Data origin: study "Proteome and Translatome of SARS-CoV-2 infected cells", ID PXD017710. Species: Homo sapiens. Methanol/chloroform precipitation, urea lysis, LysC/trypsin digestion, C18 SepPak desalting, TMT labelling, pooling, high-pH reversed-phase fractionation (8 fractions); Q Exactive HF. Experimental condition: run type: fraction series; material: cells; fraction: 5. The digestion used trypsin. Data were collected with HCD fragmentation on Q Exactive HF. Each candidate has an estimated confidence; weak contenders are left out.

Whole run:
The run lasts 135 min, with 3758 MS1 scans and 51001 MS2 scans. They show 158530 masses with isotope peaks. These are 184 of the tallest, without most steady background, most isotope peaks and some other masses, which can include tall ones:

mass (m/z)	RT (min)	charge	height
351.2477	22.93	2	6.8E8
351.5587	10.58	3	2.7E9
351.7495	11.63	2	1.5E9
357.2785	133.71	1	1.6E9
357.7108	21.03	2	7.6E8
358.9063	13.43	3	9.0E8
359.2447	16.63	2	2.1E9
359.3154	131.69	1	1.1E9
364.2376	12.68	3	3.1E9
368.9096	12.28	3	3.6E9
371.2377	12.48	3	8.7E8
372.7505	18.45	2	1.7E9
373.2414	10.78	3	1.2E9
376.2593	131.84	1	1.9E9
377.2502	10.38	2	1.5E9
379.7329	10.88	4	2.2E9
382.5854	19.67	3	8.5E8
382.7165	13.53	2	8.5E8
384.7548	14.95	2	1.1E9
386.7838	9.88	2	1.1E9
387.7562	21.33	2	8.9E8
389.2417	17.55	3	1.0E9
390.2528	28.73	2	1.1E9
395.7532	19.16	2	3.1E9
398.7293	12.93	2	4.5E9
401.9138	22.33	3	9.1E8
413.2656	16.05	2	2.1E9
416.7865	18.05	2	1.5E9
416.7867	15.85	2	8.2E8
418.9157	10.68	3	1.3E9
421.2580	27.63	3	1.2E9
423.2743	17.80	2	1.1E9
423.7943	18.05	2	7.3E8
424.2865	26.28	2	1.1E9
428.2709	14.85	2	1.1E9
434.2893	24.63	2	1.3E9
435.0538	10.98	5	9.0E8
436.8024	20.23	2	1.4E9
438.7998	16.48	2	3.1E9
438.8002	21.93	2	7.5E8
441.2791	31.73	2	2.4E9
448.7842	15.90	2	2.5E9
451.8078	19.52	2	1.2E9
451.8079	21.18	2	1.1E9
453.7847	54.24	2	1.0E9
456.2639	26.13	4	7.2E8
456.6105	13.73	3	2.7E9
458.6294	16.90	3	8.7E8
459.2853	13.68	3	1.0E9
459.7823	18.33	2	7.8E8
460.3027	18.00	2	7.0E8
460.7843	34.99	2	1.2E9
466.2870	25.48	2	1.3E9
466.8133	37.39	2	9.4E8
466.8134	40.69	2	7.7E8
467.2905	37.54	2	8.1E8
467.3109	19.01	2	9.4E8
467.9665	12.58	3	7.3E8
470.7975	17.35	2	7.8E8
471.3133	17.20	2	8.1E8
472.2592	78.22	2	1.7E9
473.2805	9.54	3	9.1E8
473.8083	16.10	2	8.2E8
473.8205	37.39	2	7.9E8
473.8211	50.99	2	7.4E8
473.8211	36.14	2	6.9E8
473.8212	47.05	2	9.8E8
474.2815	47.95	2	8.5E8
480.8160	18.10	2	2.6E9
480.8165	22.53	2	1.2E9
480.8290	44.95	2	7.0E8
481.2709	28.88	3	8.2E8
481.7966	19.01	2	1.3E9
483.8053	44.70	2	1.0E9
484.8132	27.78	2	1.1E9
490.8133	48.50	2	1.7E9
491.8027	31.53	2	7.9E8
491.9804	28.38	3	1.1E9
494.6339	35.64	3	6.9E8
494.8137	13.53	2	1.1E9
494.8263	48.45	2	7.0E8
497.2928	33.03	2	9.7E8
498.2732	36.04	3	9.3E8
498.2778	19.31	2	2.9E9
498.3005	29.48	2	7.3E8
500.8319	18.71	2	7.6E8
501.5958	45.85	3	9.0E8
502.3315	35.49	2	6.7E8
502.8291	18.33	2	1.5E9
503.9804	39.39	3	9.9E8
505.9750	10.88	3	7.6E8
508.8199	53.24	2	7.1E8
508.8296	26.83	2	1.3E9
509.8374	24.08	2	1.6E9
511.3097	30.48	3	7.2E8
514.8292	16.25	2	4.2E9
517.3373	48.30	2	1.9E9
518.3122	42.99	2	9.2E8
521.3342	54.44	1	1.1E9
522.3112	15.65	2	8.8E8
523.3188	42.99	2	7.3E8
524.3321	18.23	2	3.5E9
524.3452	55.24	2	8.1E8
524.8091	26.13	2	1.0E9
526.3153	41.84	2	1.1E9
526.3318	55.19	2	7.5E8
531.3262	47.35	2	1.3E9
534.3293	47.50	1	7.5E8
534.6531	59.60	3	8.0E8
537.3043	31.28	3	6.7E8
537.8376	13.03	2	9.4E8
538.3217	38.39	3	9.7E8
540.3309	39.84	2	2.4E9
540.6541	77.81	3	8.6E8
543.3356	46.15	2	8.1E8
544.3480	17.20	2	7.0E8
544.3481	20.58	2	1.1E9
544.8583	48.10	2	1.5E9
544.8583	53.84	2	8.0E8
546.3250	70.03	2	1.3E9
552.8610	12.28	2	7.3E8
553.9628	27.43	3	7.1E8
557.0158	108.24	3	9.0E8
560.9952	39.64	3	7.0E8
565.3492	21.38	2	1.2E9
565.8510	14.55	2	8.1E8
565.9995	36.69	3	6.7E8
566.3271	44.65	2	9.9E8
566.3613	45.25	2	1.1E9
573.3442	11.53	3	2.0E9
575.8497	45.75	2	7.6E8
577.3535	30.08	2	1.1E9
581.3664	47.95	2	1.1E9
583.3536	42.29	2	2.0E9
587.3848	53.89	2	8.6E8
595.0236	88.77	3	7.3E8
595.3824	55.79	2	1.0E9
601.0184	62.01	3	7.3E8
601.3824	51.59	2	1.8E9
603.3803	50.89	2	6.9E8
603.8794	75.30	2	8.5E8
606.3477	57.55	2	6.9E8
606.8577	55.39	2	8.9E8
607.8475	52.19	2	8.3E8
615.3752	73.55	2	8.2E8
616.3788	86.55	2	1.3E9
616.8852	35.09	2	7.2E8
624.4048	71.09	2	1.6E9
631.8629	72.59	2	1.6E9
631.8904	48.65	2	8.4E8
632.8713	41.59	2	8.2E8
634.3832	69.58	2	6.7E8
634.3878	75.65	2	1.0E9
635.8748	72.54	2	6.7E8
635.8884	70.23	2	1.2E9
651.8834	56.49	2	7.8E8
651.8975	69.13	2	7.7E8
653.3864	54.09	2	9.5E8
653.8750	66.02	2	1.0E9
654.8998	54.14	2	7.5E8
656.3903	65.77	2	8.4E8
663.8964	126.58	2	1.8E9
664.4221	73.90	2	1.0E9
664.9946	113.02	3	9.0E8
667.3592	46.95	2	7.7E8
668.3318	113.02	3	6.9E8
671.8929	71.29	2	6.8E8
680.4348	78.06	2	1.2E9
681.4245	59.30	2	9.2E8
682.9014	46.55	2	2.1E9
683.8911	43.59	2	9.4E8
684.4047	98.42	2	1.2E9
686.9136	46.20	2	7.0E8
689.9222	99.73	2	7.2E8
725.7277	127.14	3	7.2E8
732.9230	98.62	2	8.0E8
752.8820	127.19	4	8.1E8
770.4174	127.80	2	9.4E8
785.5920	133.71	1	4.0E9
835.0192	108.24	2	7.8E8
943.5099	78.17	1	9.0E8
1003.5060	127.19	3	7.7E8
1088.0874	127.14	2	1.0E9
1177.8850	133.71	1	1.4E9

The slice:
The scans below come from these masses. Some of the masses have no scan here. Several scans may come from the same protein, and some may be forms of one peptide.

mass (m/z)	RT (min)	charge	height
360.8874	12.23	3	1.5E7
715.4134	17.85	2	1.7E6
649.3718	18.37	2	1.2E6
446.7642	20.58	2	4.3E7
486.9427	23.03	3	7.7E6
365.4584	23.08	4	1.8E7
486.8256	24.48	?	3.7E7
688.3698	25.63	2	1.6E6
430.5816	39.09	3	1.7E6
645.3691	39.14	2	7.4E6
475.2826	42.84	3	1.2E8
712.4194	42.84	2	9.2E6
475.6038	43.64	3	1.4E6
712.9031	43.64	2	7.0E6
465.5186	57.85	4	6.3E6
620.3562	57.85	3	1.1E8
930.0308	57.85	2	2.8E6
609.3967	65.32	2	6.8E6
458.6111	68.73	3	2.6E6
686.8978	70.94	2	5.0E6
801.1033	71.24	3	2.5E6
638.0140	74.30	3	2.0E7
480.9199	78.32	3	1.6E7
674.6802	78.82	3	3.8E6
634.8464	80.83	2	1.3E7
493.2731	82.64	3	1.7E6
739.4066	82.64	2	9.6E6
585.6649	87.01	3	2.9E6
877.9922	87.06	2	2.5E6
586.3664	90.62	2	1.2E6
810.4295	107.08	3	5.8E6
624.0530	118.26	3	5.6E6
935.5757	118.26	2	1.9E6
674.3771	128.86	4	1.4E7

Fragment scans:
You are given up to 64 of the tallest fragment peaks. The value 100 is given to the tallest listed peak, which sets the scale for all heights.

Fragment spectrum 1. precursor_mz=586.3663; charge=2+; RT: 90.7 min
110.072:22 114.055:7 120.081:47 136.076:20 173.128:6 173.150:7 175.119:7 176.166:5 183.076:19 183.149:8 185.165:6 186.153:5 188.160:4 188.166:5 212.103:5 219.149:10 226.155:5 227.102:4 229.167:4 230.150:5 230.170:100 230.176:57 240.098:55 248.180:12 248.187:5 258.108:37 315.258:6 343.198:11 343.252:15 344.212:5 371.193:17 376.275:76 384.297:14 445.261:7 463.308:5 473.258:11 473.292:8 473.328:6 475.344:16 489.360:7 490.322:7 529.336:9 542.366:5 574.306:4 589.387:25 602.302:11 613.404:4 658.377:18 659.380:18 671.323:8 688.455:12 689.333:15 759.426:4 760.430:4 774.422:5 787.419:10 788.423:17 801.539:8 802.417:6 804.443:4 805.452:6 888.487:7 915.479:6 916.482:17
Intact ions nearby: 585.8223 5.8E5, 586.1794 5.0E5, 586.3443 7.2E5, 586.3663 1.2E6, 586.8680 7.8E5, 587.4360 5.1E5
Candidate: (ac)-ASGILVNVK(tmt)
Certainty: 99%
Peak assignments: 376.275 y1, 475.344 y2, 589.387 y3, 688.455 y4, 801.539 y5, 114.055 b1, 258.108 b3, 371.193 b4, 183.076 b2-18, 240.098 b3-18, 343.198 a4, 230.170 tag ion

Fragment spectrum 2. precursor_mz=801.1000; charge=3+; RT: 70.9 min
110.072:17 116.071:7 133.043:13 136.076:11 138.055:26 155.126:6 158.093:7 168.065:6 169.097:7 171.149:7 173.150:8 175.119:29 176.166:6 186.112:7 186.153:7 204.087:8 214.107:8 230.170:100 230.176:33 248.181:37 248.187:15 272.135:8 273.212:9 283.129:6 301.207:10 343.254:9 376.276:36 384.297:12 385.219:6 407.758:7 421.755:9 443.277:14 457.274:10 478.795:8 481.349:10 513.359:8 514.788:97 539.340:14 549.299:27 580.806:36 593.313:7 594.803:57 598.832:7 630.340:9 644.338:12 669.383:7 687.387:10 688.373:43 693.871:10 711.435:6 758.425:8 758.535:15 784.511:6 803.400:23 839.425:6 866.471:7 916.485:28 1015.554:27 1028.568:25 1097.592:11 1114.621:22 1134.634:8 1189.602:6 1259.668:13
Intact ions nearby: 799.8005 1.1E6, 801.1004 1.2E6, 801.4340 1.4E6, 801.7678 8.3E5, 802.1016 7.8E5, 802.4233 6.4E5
Candidate: (tmt)-RLTQNADC(cam)VVVLDNTALNR
Certainty: 99%
Peak assignments: 175.119 y1, 688.373 y6, 803.400 y7, 916.485 y8, 1015.554 y9, 1114.621 y10, 421.755 b5^2, 457.274 b6^2, 1028.568 b7, 514.788 b7^2, 594.803 b8^2, 644.338 b9^2, 693.871 b10^2, 158.093 y1-17, 272.135 y2-17, 385.219 y3-17, 1097.592 y10-17, 549.299 y10-17^2, 598.832 y11-17^2, 481.349 b2-18, 711.435 b4-17, 133.043 imm C(cam), 230.170 tag ion

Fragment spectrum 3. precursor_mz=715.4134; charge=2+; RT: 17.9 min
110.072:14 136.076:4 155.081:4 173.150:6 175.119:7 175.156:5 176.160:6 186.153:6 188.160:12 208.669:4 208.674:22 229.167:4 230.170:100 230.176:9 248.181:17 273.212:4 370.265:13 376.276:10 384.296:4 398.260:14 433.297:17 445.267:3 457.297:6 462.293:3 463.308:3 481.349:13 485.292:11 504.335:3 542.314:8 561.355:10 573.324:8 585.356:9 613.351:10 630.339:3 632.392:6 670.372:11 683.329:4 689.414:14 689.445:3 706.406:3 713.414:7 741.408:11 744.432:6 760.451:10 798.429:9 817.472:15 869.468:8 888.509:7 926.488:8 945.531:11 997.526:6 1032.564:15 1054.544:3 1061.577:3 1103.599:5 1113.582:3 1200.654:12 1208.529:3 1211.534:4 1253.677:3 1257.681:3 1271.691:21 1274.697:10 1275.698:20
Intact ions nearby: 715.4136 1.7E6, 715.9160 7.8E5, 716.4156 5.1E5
Candidate: (tmt)-PASGAGAGAGAGK(tmt)
Certainty: 99%
Peak assignments: 376.276 y1, 433.297 y2, 504.335 y3, 561.355 y4, 632.392 y5, 689.414 y6, 760.451 y7, 817.472 y8, 888.509 y9, 945.531 y10, 1032.564 y11, 1103.599 y12, 398.260 b2, 485.292 b3, 542.314 b4, 613.351 b5, 670.372 b6, 741.408 b7, 798.429 b8, 869.468 b9, 926.488 b10, 997.526 b11, 1054.544 b12, 370.265 a2, 457.297 a3, 585.356 a5, 713.414 a7, 706.406 prec-18^2, 230.170 tag ion

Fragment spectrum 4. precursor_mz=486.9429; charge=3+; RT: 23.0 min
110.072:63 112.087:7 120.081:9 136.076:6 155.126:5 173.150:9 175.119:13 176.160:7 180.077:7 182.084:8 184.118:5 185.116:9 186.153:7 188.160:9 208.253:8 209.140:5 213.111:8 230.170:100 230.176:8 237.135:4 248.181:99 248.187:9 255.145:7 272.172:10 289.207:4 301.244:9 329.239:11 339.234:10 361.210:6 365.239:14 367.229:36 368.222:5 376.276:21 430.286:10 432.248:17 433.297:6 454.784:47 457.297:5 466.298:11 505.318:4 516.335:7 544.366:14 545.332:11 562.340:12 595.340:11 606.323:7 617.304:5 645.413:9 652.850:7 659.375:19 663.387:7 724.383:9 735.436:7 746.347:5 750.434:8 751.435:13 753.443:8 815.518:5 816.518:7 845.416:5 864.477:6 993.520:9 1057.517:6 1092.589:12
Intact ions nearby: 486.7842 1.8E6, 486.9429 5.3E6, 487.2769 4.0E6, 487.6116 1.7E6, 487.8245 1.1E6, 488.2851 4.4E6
Candidate: (tmt)-MAINHTGEK(tmt)
Certainty: 99%
Peak assignments: 376.276 y1, 505.318 y2, 562.340 y3, 663.387 y4, 361.210 b1, 432.248 b2, 545.332 b3, 659.375 b4, 110.072 imm H, 230.170 tag ion

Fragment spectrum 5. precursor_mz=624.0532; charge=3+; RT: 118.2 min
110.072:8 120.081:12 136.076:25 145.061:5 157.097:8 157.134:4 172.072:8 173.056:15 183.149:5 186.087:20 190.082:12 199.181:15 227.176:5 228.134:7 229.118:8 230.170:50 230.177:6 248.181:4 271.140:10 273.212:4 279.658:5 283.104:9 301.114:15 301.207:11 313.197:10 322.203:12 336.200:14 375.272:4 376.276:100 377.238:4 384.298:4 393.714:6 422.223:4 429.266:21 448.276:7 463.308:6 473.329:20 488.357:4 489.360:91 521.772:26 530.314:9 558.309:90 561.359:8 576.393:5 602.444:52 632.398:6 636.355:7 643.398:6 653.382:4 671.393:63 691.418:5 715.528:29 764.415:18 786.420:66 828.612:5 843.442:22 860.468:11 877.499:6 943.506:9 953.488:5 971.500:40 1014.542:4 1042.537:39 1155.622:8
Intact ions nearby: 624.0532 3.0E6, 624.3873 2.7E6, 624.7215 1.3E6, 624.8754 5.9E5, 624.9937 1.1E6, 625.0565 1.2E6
Candidate: (tmt)-AQEIDGQALLLLK(tmt)
Certainty: 99%
Peak assignments: 376.276 y1, 489.360 y2, 602.444 y3, 715.528 y4, 828.612 y5, 301.207 b1, 429.266 b2, 558.309 b3, 671.393 b4, 786.420 b5, 843.442 b6, 971.500 b7, 1042.537 b8, 1155.622 b9, 653.382 b4-18, 953.488 b7-18, 273.212 a1, 530.314 a3, 643.398 a4, 943.506 a7, 1014.542 a8, 145.061 int. DG-28, 173.056 int. DG, 186.087 int. GQ, 199.181 int. LL-28, 227.176 int. LL, 229.118 int. ID, 301.114 int. DGQ, 230.170 tag ion

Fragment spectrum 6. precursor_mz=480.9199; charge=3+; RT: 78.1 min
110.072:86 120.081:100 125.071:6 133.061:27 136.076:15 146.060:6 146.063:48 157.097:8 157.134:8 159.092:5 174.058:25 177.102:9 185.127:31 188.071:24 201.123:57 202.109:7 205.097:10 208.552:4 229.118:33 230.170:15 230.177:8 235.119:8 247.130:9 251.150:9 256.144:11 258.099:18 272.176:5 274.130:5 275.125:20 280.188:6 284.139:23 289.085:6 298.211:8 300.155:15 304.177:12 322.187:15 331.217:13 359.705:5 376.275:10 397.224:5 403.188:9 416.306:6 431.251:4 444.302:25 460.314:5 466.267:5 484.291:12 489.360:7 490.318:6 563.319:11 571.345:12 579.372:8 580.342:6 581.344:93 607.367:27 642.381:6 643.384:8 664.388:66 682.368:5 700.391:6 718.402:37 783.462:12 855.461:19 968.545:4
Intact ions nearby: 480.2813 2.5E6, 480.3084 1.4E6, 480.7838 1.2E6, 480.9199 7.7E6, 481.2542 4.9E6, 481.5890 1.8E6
Candidate: none found

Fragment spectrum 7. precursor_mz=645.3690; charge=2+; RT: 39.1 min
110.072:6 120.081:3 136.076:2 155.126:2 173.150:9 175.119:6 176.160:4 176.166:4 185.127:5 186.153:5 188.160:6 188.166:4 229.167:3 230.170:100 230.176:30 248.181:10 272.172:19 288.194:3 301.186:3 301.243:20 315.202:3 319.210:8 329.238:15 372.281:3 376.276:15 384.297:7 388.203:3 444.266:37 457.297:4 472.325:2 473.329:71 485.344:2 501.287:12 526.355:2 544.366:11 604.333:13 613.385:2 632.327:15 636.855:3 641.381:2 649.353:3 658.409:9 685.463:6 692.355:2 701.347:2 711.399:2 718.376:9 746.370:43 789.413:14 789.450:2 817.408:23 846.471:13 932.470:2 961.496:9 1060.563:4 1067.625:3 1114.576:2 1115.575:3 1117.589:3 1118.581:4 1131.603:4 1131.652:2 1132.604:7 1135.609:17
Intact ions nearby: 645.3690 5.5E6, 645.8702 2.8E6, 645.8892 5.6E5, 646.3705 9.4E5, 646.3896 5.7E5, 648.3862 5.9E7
Candidate: (tmt)-VDGMNAPK(tmt)
Certainty: 99%
Peak assignments: 376.276 y1, 473.329 y2, 544.366 y3, 658.409 y4, 789.450 y5, 846.471 y6, 961.496 y7, 329.238 b1, 444.266 b2, 501.287 b3, 632.327 b4, 746.370 b5, 817.408 b6, 526.355 y3-18, 641.381 y4-17, 301.243 a1, 604.333 a4, 718.376 a5, 789.413 a6, 636.855 prec-17^2, 230.170 tag ion

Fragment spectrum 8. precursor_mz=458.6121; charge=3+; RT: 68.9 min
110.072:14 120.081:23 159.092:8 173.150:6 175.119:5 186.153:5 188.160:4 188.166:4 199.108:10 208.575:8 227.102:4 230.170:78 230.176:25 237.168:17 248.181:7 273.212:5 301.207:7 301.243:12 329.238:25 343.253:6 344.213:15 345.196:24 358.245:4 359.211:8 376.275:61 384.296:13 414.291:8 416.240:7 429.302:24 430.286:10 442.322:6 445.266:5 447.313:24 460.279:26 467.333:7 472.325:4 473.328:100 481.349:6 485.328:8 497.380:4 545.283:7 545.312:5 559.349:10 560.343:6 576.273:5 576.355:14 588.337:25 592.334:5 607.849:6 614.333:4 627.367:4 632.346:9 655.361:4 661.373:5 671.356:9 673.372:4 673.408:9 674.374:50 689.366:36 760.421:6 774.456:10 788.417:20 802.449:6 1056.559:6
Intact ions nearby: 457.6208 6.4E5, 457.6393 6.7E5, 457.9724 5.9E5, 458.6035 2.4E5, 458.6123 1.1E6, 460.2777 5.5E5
Candidate: (tmt)-VMVDNIPK(tmt)
Certainty: 99%
Peak assignments: 376.275 y1, 473.328 y2, 237.168 y2^2, 329.238 b1, 460.279 b2, 559.349 b3, 674.374 b4, 788.417 b5, 301.243 a1, 760.421 a5, 230.170 tag ion

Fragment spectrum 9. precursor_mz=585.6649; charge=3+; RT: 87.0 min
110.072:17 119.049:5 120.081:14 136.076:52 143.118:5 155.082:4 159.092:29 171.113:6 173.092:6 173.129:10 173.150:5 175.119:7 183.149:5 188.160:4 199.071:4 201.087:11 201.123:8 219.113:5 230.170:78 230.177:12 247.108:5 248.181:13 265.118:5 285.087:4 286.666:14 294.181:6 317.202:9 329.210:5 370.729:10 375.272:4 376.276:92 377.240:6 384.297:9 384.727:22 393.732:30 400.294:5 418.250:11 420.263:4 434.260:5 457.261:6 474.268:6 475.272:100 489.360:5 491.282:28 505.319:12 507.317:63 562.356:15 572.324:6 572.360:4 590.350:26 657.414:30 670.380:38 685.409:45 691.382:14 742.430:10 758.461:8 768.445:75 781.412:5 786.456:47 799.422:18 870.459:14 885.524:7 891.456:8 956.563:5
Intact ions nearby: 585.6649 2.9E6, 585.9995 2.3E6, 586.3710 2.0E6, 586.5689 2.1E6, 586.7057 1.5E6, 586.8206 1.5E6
Candidate: (tmt)-STGPITVAEYMK(tmt)
Certainty: 99%
Peak assignments: 376.276 y1, 507.317 y2, 670.380 y3, 799.422 y4, 870.459 y5, 317.202 b1, 418.250 b2, 475.272 b3, 572.324 b4, 685.409 b5, 786.456 b6, 885.524 b7, 956.563 b8, 781.412 y4-18, 457.261 b3-18, 768.445 b6-18, 657.414 a5, 758.461 a6, 143.118 int. VA-28, 155.082 int. GP, 171.113 int. VA, 173.092 int. AE-28, 173.129 int. TV-28, 201.087 int. AE, 201.123 int. TV, 136.076 imm Y, 230.170 tag ion

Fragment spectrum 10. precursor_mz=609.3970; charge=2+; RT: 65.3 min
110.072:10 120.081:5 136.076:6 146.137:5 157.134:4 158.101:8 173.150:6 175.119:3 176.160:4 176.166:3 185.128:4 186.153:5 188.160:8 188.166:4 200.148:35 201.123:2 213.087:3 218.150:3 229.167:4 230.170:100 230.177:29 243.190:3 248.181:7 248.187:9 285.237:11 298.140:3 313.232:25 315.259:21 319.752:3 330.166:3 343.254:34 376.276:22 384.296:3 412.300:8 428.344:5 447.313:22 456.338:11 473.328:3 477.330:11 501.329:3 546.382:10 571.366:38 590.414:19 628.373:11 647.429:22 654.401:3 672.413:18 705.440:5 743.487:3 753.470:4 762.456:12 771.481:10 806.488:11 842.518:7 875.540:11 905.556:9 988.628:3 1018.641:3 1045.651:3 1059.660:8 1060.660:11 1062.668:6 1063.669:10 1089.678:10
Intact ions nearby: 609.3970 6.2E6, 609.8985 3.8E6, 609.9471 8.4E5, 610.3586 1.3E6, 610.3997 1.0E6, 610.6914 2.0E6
Candidate: (tmt)-LIDTVAK(tmt)
Certainty: 99%
Peak assignments: 376.276 y1, 447.313 y2, 546.382 y3, 647.429 y4, 762.456 y5, 875.540 y6, 343.254 b1, 456.338 b2, 571.366 b3, 672.413 b4, 771.481 b5, 842.518 b6, 654.401 b4-18, 753.470 b5-18, 315.259 a1, 428.344 a2, 743.487 a5, 330.166 int. IDT, 230.170 tag ion

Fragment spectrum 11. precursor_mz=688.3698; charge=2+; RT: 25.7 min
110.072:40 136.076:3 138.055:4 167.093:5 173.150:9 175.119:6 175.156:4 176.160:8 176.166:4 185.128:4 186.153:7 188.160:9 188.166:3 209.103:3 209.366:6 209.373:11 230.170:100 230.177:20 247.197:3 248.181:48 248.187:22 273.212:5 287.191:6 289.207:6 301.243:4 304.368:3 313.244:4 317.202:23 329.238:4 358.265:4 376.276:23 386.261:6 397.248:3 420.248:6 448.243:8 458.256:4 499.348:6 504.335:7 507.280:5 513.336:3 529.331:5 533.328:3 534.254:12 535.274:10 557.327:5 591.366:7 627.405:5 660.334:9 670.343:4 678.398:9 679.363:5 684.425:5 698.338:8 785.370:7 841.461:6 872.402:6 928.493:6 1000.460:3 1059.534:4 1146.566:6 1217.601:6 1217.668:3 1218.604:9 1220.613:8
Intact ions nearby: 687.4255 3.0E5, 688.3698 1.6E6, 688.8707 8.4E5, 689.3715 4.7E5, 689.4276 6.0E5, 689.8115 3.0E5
Candidate: (tmt)-SMSYSSQK(tmt)
Certainty: 99%
Peak assignments: 376.276 y1, 504.335 y2, 591.366 y3, 678.398 y4, 841.461 y5, 928.493 y6, 1059.534 y7, 317.202 b1, 448.243 b2, 535.274 b3, 698.338 b4, 785.370 b5, 872.402 b6, 1000.460 b7, 358.265 y1-18, 289.207 a1, 420.248 a2, 507.280 a3, 670.343 a4, 679.363 prec-18^2, 136.076 imm Y, 230.170 tag ion

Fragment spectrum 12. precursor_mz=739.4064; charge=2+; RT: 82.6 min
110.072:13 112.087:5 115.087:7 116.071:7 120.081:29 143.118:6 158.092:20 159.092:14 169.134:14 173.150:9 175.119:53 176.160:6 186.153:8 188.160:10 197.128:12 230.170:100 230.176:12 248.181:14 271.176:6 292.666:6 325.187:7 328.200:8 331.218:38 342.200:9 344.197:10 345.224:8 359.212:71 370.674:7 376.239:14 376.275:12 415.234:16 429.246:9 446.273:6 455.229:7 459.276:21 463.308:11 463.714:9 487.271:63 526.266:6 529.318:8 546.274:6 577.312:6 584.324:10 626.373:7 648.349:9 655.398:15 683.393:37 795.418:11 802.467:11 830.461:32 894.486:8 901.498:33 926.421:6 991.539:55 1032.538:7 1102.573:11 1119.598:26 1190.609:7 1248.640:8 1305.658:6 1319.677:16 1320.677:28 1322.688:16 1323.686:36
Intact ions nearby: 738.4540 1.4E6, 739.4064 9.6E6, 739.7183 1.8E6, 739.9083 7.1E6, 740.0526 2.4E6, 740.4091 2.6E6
Candidate: (tmt)-EQPVFAMTGLR
Certainty: 99%
Peak assignments: 175.119 y1, 345.224 y3, 446.273 y4, 577.312 y5, 648.349 y6, 795.418 y7, 894.486 y8, 991.539 y9, 1119.598 y10, 359.212 b1, 487.271 b2, 584.324 b3, 683.393 b4, 830.461 b5, 901.498 b6, 1032.538 b7, 1190.609 b9, 158.092 y1-17, 271.176 y2-17, 328.200 y3-17, 429.246 y4-17, 1102.573 y10-17, 331.218 a1, 459.276 a2, 655.398 a4, 802.467 a5, 169.134 int. PV-28, 197.128 int. PV, 325.187 int. QPV, 344.197 int. PVF, 415.234 int. PVFA, 546.274 int. PVFAM, 112.087 imm R-17, 120.081 imm F, 230.170 tag ion

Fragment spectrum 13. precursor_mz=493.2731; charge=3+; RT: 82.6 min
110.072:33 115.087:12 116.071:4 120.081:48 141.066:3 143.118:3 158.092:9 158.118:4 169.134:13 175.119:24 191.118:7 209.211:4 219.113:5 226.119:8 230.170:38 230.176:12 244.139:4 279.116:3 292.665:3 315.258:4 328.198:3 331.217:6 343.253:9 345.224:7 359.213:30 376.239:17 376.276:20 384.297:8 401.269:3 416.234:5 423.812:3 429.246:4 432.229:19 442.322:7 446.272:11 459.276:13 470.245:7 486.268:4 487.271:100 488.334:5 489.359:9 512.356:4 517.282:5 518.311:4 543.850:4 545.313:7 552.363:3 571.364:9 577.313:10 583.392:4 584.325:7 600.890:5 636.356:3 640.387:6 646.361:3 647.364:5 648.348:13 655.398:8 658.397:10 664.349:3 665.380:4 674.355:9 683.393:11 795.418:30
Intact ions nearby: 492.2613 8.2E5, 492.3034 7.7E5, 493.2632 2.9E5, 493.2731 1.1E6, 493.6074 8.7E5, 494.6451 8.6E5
Same neutral mass as scan 12, in a different charge state and at about the same time. The peaks in common include that scan's b3, b4, y1, y3, y4, y5, y6 and y7.
Candidate: (tmt)-EQPVFAMTGLR
Certainty: 99%
Peak assignments: 175.119 y1, 345.224 y3, 446.272 y4, 577.313 y5, 648.348 y6, 795.418 y7, 359.213 b1, 487.271 b2, 584.325 b3, 683.393 b4, 158.092 y1-17, 328.198 y3-17, 429.246 y4-17, 470.245 b2-17, 665.380 b4-18, 331.217 a1, 459.276 a2, 655.398 a4, 191.118 int. FA-28, 219.113 int. FA, 226.119 int. QP, 120.081 imm F, 230.170 tag ion

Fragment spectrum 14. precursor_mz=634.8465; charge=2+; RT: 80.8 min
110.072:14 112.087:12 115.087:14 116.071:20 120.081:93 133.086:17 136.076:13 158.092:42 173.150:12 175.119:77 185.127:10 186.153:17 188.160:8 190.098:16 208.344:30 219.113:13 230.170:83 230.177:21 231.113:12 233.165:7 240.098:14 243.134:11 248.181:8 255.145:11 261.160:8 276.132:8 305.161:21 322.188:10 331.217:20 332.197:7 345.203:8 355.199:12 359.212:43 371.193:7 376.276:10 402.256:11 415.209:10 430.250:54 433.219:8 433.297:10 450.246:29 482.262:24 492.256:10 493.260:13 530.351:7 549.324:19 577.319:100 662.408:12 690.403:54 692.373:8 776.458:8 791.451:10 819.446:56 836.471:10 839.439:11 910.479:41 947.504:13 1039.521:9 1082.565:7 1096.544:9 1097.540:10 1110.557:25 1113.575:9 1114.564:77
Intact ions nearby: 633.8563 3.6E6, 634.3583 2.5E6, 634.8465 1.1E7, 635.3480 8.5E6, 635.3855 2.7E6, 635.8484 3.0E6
Candidate: (tmt)-EAFLEQFR
Certainty: 99%
Peak assignments: 175.119 y1, 322.188 y2, 450.246 y3, 692.373 y5, 839.439 y6, 910.479 y7, 359.212 b1, 430.250 b2, 577.319 b3, 690.403 b4, 819.446 b5, 947.504 b6, 158.092 y1-17, 305.161 y2-17, 433.219 y3-17, 331.217 a1, 402.256 a2, 549.324 a3, 662.408 a4, 791.451 a5, 219.113 int. AF, 233.165 int. FL-28, 243.134 int. LE, 261.160 int. FL, 276.132 int. QF, 332.197 int. AFL, 371.193 int. LEQ, 112.087 imm R-17, 120.081 imm F, 230.170 tag ion

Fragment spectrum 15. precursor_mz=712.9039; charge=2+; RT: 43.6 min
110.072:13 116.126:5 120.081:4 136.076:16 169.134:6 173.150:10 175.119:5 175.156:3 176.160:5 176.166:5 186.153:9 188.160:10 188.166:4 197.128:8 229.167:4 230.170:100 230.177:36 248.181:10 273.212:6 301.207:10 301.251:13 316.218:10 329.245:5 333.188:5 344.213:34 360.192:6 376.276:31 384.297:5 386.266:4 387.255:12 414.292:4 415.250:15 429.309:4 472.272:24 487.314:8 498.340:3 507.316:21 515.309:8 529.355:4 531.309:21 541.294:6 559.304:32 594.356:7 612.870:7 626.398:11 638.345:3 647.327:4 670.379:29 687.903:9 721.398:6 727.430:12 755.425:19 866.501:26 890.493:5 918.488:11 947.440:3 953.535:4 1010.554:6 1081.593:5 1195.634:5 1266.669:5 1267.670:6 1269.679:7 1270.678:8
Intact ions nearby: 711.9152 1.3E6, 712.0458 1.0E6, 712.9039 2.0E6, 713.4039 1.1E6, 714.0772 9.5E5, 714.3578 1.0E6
Candidate: (tmt)-NAGSPVYMK(tmt)
Certainty: 99%
Peak assignments: 376.276 y1, 507.316 y2, 670.379 y3, 866.501 y5, 953.535 y6, 1010.554 y7, 1081.593 y8, 541.294 y8^2, 344.213 b1, 415.250 b2, 472.272 b3, 559.304 b4, 755.425 b6, 918.488 b7, 638.345 b5-18, 316.218 a1, 387.255 a2, 531.309 a4, 727.430 a6, 890.493 a7, 169.134 int. PV-28, 197.128 int. PV, 360.192 int. PVY, 136.076 imm Y, 230.170 tag ion

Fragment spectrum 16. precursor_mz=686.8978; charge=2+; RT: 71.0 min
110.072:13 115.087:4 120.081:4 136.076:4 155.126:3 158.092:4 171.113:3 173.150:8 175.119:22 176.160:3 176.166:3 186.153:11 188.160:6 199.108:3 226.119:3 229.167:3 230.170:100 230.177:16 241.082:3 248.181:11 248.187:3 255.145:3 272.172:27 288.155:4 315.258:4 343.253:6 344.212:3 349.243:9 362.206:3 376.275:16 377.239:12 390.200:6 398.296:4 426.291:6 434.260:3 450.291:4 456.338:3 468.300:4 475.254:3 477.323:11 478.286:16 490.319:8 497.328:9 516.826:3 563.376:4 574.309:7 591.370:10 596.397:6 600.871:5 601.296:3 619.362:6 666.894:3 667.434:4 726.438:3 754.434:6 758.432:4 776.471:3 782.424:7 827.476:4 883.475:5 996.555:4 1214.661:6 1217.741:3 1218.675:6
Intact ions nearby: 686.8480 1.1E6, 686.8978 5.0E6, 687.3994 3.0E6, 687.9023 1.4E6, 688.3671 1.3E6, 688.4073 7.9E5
Candidate: (tmt)-FTLYENK(tmt)
Certainty: 99%
Peak assignments: 376.275 y1, 490.319 y2, 619.362 y3, 782.424 y4, 996.555 y6, 377.239 b1, 478.286 b2, 591.370 b3, 754.434 b4, 883.475 b5, 349.243 a1, 450.291 a2, 563.376 a3, 726.438 a4, 120.081 imm F, 136.076 imm Y, 230.170 tag ion

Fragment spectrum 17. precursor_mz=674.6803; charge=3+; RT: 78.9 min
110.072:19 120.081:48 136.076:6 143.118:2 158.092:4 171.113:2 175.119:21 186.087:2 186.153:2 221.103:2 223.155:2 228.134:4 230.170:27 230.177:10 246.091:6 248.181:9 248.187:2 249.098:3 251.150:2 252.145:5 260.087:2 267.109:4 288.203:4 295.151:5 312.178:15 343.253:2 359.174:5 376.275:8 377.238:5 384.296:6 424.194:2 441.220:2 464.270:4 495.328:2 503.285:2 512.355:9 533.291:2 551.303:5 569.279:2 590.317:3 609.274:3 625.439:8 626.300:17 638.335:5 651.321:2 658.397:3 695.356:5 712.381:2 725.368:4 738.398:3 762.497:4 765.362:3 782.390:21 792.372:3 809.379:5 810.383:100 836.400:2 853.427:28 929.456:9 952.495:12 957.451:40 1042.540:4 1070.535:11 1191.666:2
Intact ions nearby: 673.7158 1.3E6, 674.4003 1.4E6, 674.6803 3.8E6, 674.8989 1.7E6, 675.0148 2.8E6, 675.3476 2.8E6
Candidate: (tmt)-FSSSGDFLVAGVGQEHR
Certainty: 99%
Peak assignments: 175.119 y1, 312.178 y2, 441.220 y3, 569.279 y4, 626.300 y5, 725.368 y6, 782.390 y7, 853.427 y8, 952.495 y9, 533.291 y10^2, 377.238 b1, 464.270 b2, 551.303 b3, 638.335 b4, 695.356 b5, 810.383 b6, 957.451 b7, 1070.535 b8, 158.092 y1-17, 295.151 y2-17, 424.194 y3-17, 609.274 y5-17, 765.362 y7-17, 836.400 y8-17, 792.372 b6-18, 929.456 a7, 1042.540 a8, 143.118 int. VA-28, 171.113 int. VA, 186.087 int. GQ, 228.134 int. VAG, 249.098 int. EH-18, 260.087 int. SGD, 267.109 int. EH, 110.072 imm H, 120.081 imm F, 230.170 tag ion

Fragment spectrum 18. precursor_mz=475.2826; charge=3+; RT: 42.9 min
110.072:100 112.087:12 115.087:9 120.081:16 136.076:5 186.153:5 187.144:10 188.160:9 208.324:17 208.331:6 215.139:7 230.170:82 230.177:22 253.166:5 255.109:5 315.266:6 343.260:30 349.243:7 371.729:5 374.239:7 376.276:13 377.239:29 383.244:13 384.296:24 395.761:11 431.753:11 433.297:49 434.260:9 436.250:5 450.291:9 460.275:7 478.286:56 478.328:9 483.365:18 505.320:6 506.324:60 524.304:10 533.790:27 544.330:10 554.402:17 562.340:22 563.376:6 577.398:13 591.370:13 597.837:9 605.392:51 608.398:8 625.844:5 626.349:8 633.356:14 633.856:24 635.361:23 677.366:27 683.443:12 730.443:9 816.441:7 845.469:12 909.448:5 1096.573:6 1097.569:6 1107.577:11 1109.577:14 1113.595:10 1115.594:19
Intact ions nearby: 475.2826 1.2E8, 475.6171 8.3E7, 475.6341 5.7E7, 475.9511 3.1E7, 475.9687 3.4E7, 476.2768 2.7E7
Candidate: (tmt)-FTLRDEGK(tmt)
Certainty: 99%
Peak assignments: 376.276 y1, 433.297 y2, 562.340 y3, 677.366 y4, 524.304 y7^2, 377.239 b1, 478.286 b2, 591.370 b3, 374.239 b4^2, 431.753 b5^2, 544.330 y3-18, 816.441 y5-17, 460.275 b2-18, 730.443 b4-17, 845.469 b5-17, 349.243 a1, 450.291 a2, 563.376 a3, 112.087 imm R-17, 120.081 imm F, 230.170 tag ion

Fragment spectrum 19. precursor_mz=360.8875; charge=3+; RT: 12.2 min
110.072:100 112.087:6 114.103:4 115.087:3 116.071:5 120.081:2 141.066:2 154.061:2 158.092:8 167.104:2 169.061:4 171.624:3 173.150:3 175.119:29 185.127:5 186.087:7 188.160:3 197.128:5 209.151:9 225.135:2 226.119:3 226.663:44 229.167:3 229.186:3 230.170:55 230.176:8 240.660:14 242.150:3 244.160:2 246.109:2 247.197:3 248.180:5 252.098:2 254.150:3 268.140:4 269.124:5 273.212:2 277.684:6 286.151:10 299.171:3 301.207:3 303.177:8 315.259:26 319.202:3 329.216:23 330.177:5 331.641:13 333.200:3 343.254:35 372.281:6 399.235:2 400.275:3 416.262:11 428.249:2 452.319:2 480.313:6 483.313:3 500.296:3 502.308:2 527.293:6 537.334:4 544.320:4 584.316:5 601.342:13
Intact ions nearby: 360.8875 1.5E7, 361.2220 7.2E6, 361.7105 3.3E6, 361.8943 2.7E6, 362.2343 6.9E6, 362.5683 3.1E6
Candidate: (tmt)-LHGQLQR
Certainty: 99%
Peak assignments: 175.119 y1, 303.177 y2, 416.262 y3, 544.320 y4, 601.342 y5, 343.254 b1, 480.313 b2, 240.660 b2^2, 537.334 b3, 333.200 b4^2, 158.092 y1-17, 286.151 y2-17, 399.235 y3-17, 527.293 y4-17, 584.316 y5-17, 315.259 a1, 452.319 a2, 186.087 int. GQ, 242.150 int. QL, 299.171 int. GQL, 110.072 imm H, 112.087 imm R-17, 230.170 tag ion

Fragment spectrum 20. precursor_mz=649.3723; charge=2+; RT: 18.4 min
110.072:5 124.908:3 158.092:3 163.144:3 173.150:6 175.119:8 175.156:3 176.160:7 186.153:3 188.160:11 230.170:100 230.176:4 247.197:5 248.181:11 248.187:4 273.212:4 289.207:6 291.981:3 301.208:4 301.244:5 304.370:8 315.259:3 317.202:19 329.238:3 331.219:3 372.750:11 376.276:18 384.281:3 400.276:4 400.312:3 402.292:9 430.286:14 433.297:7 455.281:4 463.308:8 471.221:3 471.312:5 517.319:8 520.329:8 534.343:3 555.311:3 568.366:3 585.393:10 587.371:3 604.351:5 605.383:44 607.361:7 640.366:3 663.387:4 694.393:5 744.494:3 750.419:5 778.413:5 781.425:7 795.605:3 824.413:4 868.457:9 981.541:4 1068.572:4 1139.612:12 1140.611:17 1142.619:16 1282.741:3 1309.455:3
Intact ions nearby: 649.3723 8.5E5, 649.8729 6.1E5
Candidate: (tmt)-SLSSSSSGK(tmt)
Certainty: 99%
Peak assignments: 376.276 y1, 433.297 y2, 520.329 y3, 607.361 y4, 694.393 y5, 781.425 y6, 868.457 y7, 981.541 y8, 317.202 b1, 430.286 b2, 517.319 b3, 604.351 b4, 778.413 b6, 289.207 a1, 402.292 a2, 750.419 a6, 640.366 prec-18^2, 230.170 tag ion

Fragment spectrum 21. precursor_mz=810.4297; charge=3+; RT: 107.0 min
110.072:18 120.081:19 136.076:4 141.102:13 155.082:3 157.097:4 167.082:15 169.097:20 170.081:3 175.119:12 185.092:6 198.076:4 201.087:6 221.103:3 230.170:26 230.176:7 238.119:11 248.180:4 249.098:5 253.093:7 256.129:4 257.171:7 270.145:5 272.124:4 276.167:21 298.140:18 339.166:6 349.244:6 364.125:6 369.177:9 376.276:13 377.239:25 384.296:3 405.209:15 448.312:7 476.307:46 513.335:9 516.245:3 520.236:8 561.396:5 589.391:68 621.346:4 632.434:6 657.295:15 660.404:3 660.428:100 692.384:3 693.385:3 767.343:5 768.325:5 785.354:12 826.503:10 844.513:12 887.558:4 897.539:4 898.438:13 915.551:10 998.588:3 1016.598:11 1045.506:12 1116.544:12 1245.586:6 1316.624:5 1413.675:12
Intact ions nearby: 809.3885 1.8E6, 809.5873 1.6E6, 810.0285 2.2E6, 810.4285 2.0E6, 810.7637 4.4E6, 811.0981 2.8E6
Candidate: (tmt)-FVLAPSATPAEAFIQHDETR
Certainty: 99%
Peak assignments: 175.119 y1, 276.167 y2, 405.209 y3, 520.236 y4, 657.295 y5, 785.354 y6, 898.438 y7, 1045.506 y8, 1116.544 y9, 1245.586 y10, 1316.624 y11, 1413.675 y12, 377.239 b1, 476.307 b2, 589.391 b3, 660.428 b4, 844.513 b6, 915.551 b7, 1016.598 b8, 767.343 y6-18, 768.325 y6-17, 826.503 b6-18, 897.539 b7-18, 998.588 b8-18, 349.244 a1, 448.312 a2, 561.396 a3, 632.434 a4, 887.558 a7, 141.102 int. AP-28, 157.097 int. PS-28, 167.082 int. PS-18, 169.097 int. AP, 185.092 int. PS, 201.087 int. AE, 238.119 int. APS-18, 253.093 int. HD, 256.129 int. APS, 270.145 int. ATP, 272.124 int. AEA, 298.140 int. PAE, 369.177 int. PAEA, 516.245 int. PAEAF, 110.072 imm H, 120.081 imm F, 230.170 tag ion

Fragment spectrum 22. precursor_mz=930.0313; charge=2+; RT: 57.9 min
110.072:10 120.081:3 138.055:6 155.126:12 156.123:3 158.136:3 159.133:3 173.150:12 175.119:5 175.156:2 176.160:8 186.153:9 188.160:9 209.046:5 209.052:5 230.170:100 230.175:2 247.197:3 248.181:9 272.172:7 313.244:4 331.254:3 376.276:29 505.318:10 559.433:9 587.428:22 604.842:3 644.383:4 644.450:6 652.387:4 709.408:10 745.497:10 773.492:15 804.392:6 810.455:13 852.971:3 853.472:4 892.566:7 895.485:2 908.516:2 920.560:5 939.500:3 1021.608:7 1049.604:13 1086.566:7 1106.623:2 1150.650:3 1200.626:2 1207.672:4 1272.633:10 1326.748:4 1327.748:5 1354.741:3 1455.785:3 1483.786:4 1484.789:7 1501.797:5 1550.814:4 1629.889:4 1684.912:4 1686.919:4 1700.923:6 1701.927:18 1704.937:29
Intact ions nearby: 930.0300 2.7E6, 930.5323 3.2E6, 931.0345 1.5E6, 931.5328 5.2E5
Candidate: (tmt)-K(tmt)GEFETGFEK(tmt)
Certainty: 99%
Peak assignments: 376.276 y1, 505.318 y2, 652.387 y3, 709.408 y4, 810.455 y5, 939.500 y6, 1086.566 y7, 1272.633 y9, 587.428 b1, 644.450 b2, 773.492 b3, 920.560 b4, 1049.604 b5, 1150.650 b6, 1207.672 b7, 1354.741 b8, 1483.786 b9, 559.433 a1, 745.497 a3, 892.566 a4, 1021.608 a5, 1326.748 a8, 1455.785 a9, 120.081 imm F, 230.170 tag ion, 1327.748 a8 13C, 1484.789 b9 13C

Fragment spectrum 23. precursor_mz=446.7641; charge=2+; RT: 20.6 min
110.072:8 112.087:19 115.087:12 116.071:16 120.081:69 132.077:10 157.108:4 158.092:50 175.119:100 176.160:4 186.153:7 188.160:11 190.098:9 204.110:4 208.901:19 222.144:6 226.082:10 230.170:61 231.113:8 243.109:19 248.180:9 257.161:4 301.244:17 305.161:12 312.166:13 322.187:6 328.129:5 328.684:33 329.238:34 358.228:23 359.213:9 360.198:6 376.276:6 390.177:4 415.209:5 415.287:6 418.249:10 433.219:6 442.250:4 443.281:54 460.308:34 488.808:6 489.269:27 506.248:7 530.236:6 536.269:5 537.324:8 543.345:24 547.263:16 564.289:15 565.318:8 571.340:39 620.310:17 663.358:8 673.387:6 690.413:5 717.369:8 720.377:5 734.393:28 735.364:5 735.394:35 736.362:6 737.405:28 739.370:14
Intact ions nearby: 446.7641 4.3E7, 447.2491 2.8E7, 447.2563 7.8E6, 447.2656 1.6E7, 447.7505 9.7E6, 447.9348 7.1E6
Candidate: unknown

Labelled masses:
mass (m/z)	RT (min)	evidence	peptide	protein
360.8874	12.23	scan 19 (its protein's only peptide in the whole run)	(tmt)-LHGQLQR	XPO4 (rests on one peptide)
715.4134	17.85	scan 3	(tmt)-PASGAGAGAGAGK(tmt)	RRP9
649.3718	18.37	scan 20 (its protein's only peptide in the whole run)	(tmt)-SLSSSSSGK(tmt)	CCDC50 (rests on one peptide)
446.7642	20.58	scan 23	unknown	-
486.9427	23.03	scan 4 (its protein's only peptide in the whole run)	(tmt)-MAINHTGEK(tmt)	ATM (rests on one peptide)
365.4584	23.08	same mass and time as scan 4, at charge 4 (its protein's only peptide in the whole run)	(tmt)-MAINHTGEK(tmt)	ATM (rests on one peptide)
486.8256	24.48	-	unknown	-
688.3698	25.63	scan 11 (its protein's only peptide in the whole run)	(tmt)-SMSYSSQK(tmt)	ZDHHC5 (rests on one peptide)
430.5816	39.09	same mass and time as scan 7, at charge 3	(tmt)-VDGMNAPK(tmt)	EIF4B
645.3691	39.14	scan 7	(tmt)-VDGMNAPK(tmt)	EIF4B
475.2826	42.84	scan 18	(tmt)-FTLRDEGK(tmt)	GSPT1 (or a close relative)
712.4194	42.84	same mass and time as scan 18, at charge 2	(tmt)-FTLRDEGK(tmt)	GSPT1 (or a close relative)
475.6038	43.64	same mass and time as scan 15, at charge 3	(tmt)-NAGSPVYMK(tmt)	NDUFAF7
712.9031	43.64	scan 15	(tmt)-NAGSPVYMK(tmt)	NDUFAF7
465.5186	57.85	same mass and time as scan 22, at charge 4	(tmt)-K(tmt)GEFETGFEK(tmt)	GSPT1 (or a close relative)
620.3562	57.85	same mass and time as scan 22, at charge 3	(tmt)-K(tmt)GEFETGFEK(tmt)	GSPT1 (or a close relative)
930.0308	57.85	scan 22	(tmt)-K(tmt)GEFETGFEK(tmt)	GSPT1 (or a close relative)
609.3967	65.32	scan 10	(tmt)-LIDTVAK(tmt)	EXOC6B
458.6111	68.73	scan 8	(tmt)-VMVDNIPK(tmt)	EXOC6B
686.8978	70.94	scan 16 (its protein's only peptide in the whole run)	(tmt)-FTLYENK(tmt)	POLR1E (rests on one peptide)
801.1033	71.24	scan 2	(tmt)-RLTQNADC(cam)VVVLDNTALNR	TUBG1 (or a close relative)
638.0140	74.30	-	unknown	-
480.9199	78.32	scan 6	unknown	-
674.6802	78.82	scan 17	(tmt)-FSSSGDFLVAGVGQEHR	RRP9
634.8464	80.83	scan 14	(tmt)-EAFLEQFR	TUBG1
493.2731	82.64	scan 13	(tmt)-EQPVFAMTGLR	AGK
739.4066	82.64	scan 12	(tmt)-EQPVFAMTGLR	AGK
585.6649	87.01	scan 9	(tmt)-STGPITVAEYMK(tmt)	NDUFAF7
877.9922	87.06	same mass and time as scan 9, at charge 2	(tmt)-STGPITVAEYMK(tmt)	NDUFAF7
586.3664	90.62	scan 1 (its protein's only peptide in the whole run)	(ac)-ASGILVNVK(tmt)	TRIM5 (rests on one peptide)
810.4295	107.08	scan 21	(tmt)-FVLAPSATPAEAFIQHDETR	NDUFAF7
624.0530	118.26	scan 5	(tmt)-AQEIDGQALLLLK(tmt)	PHC2 (or a close relative)
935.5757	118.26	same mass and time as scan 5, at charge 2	(tmt)-AQEIDGQALLLLK(tmt)	PHC2 (or a close relative)
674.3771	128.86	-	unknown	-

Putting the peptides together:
- Scans 2 and 14: 2 peptides of Tubulin gamma-1 chain (TUBG1, P23258). These scans cover residues 194-212 and 402-409 of its 451 residues. 1 of the peptides could also come from a close relative.
- Scans 3 and 17: 2 peptides of U3 small nucleolar RNA-interacting protein 2 (RRP9, O43818). These scans cover residues 13-25 and 429-445 of its 475 residues.
- Scans 8 and 10: 2 peptides of Exocyst complex component 6B (EXOC6B, Q9Y2D4). These scans cover residues 182-189 and 794-800 of its 811 residues.
- Scans 9, 15 and 21: 3 peptides of Protein arginine methyltransferase NDUFAF7, mitochondrial (NDUFAF7, Q7L592). These scans cover residues 53-64, 179-187 and 250-269 of its 441 residues.
- Scans 18 and 22: 2 peptides of Eukaryotic peptide chain release factor GTP-binding subunit ERF3A (GSPT1, P15170). These scans cover residues 187-196 and 477-484 of its 499 residues. Each could also come from a close relative.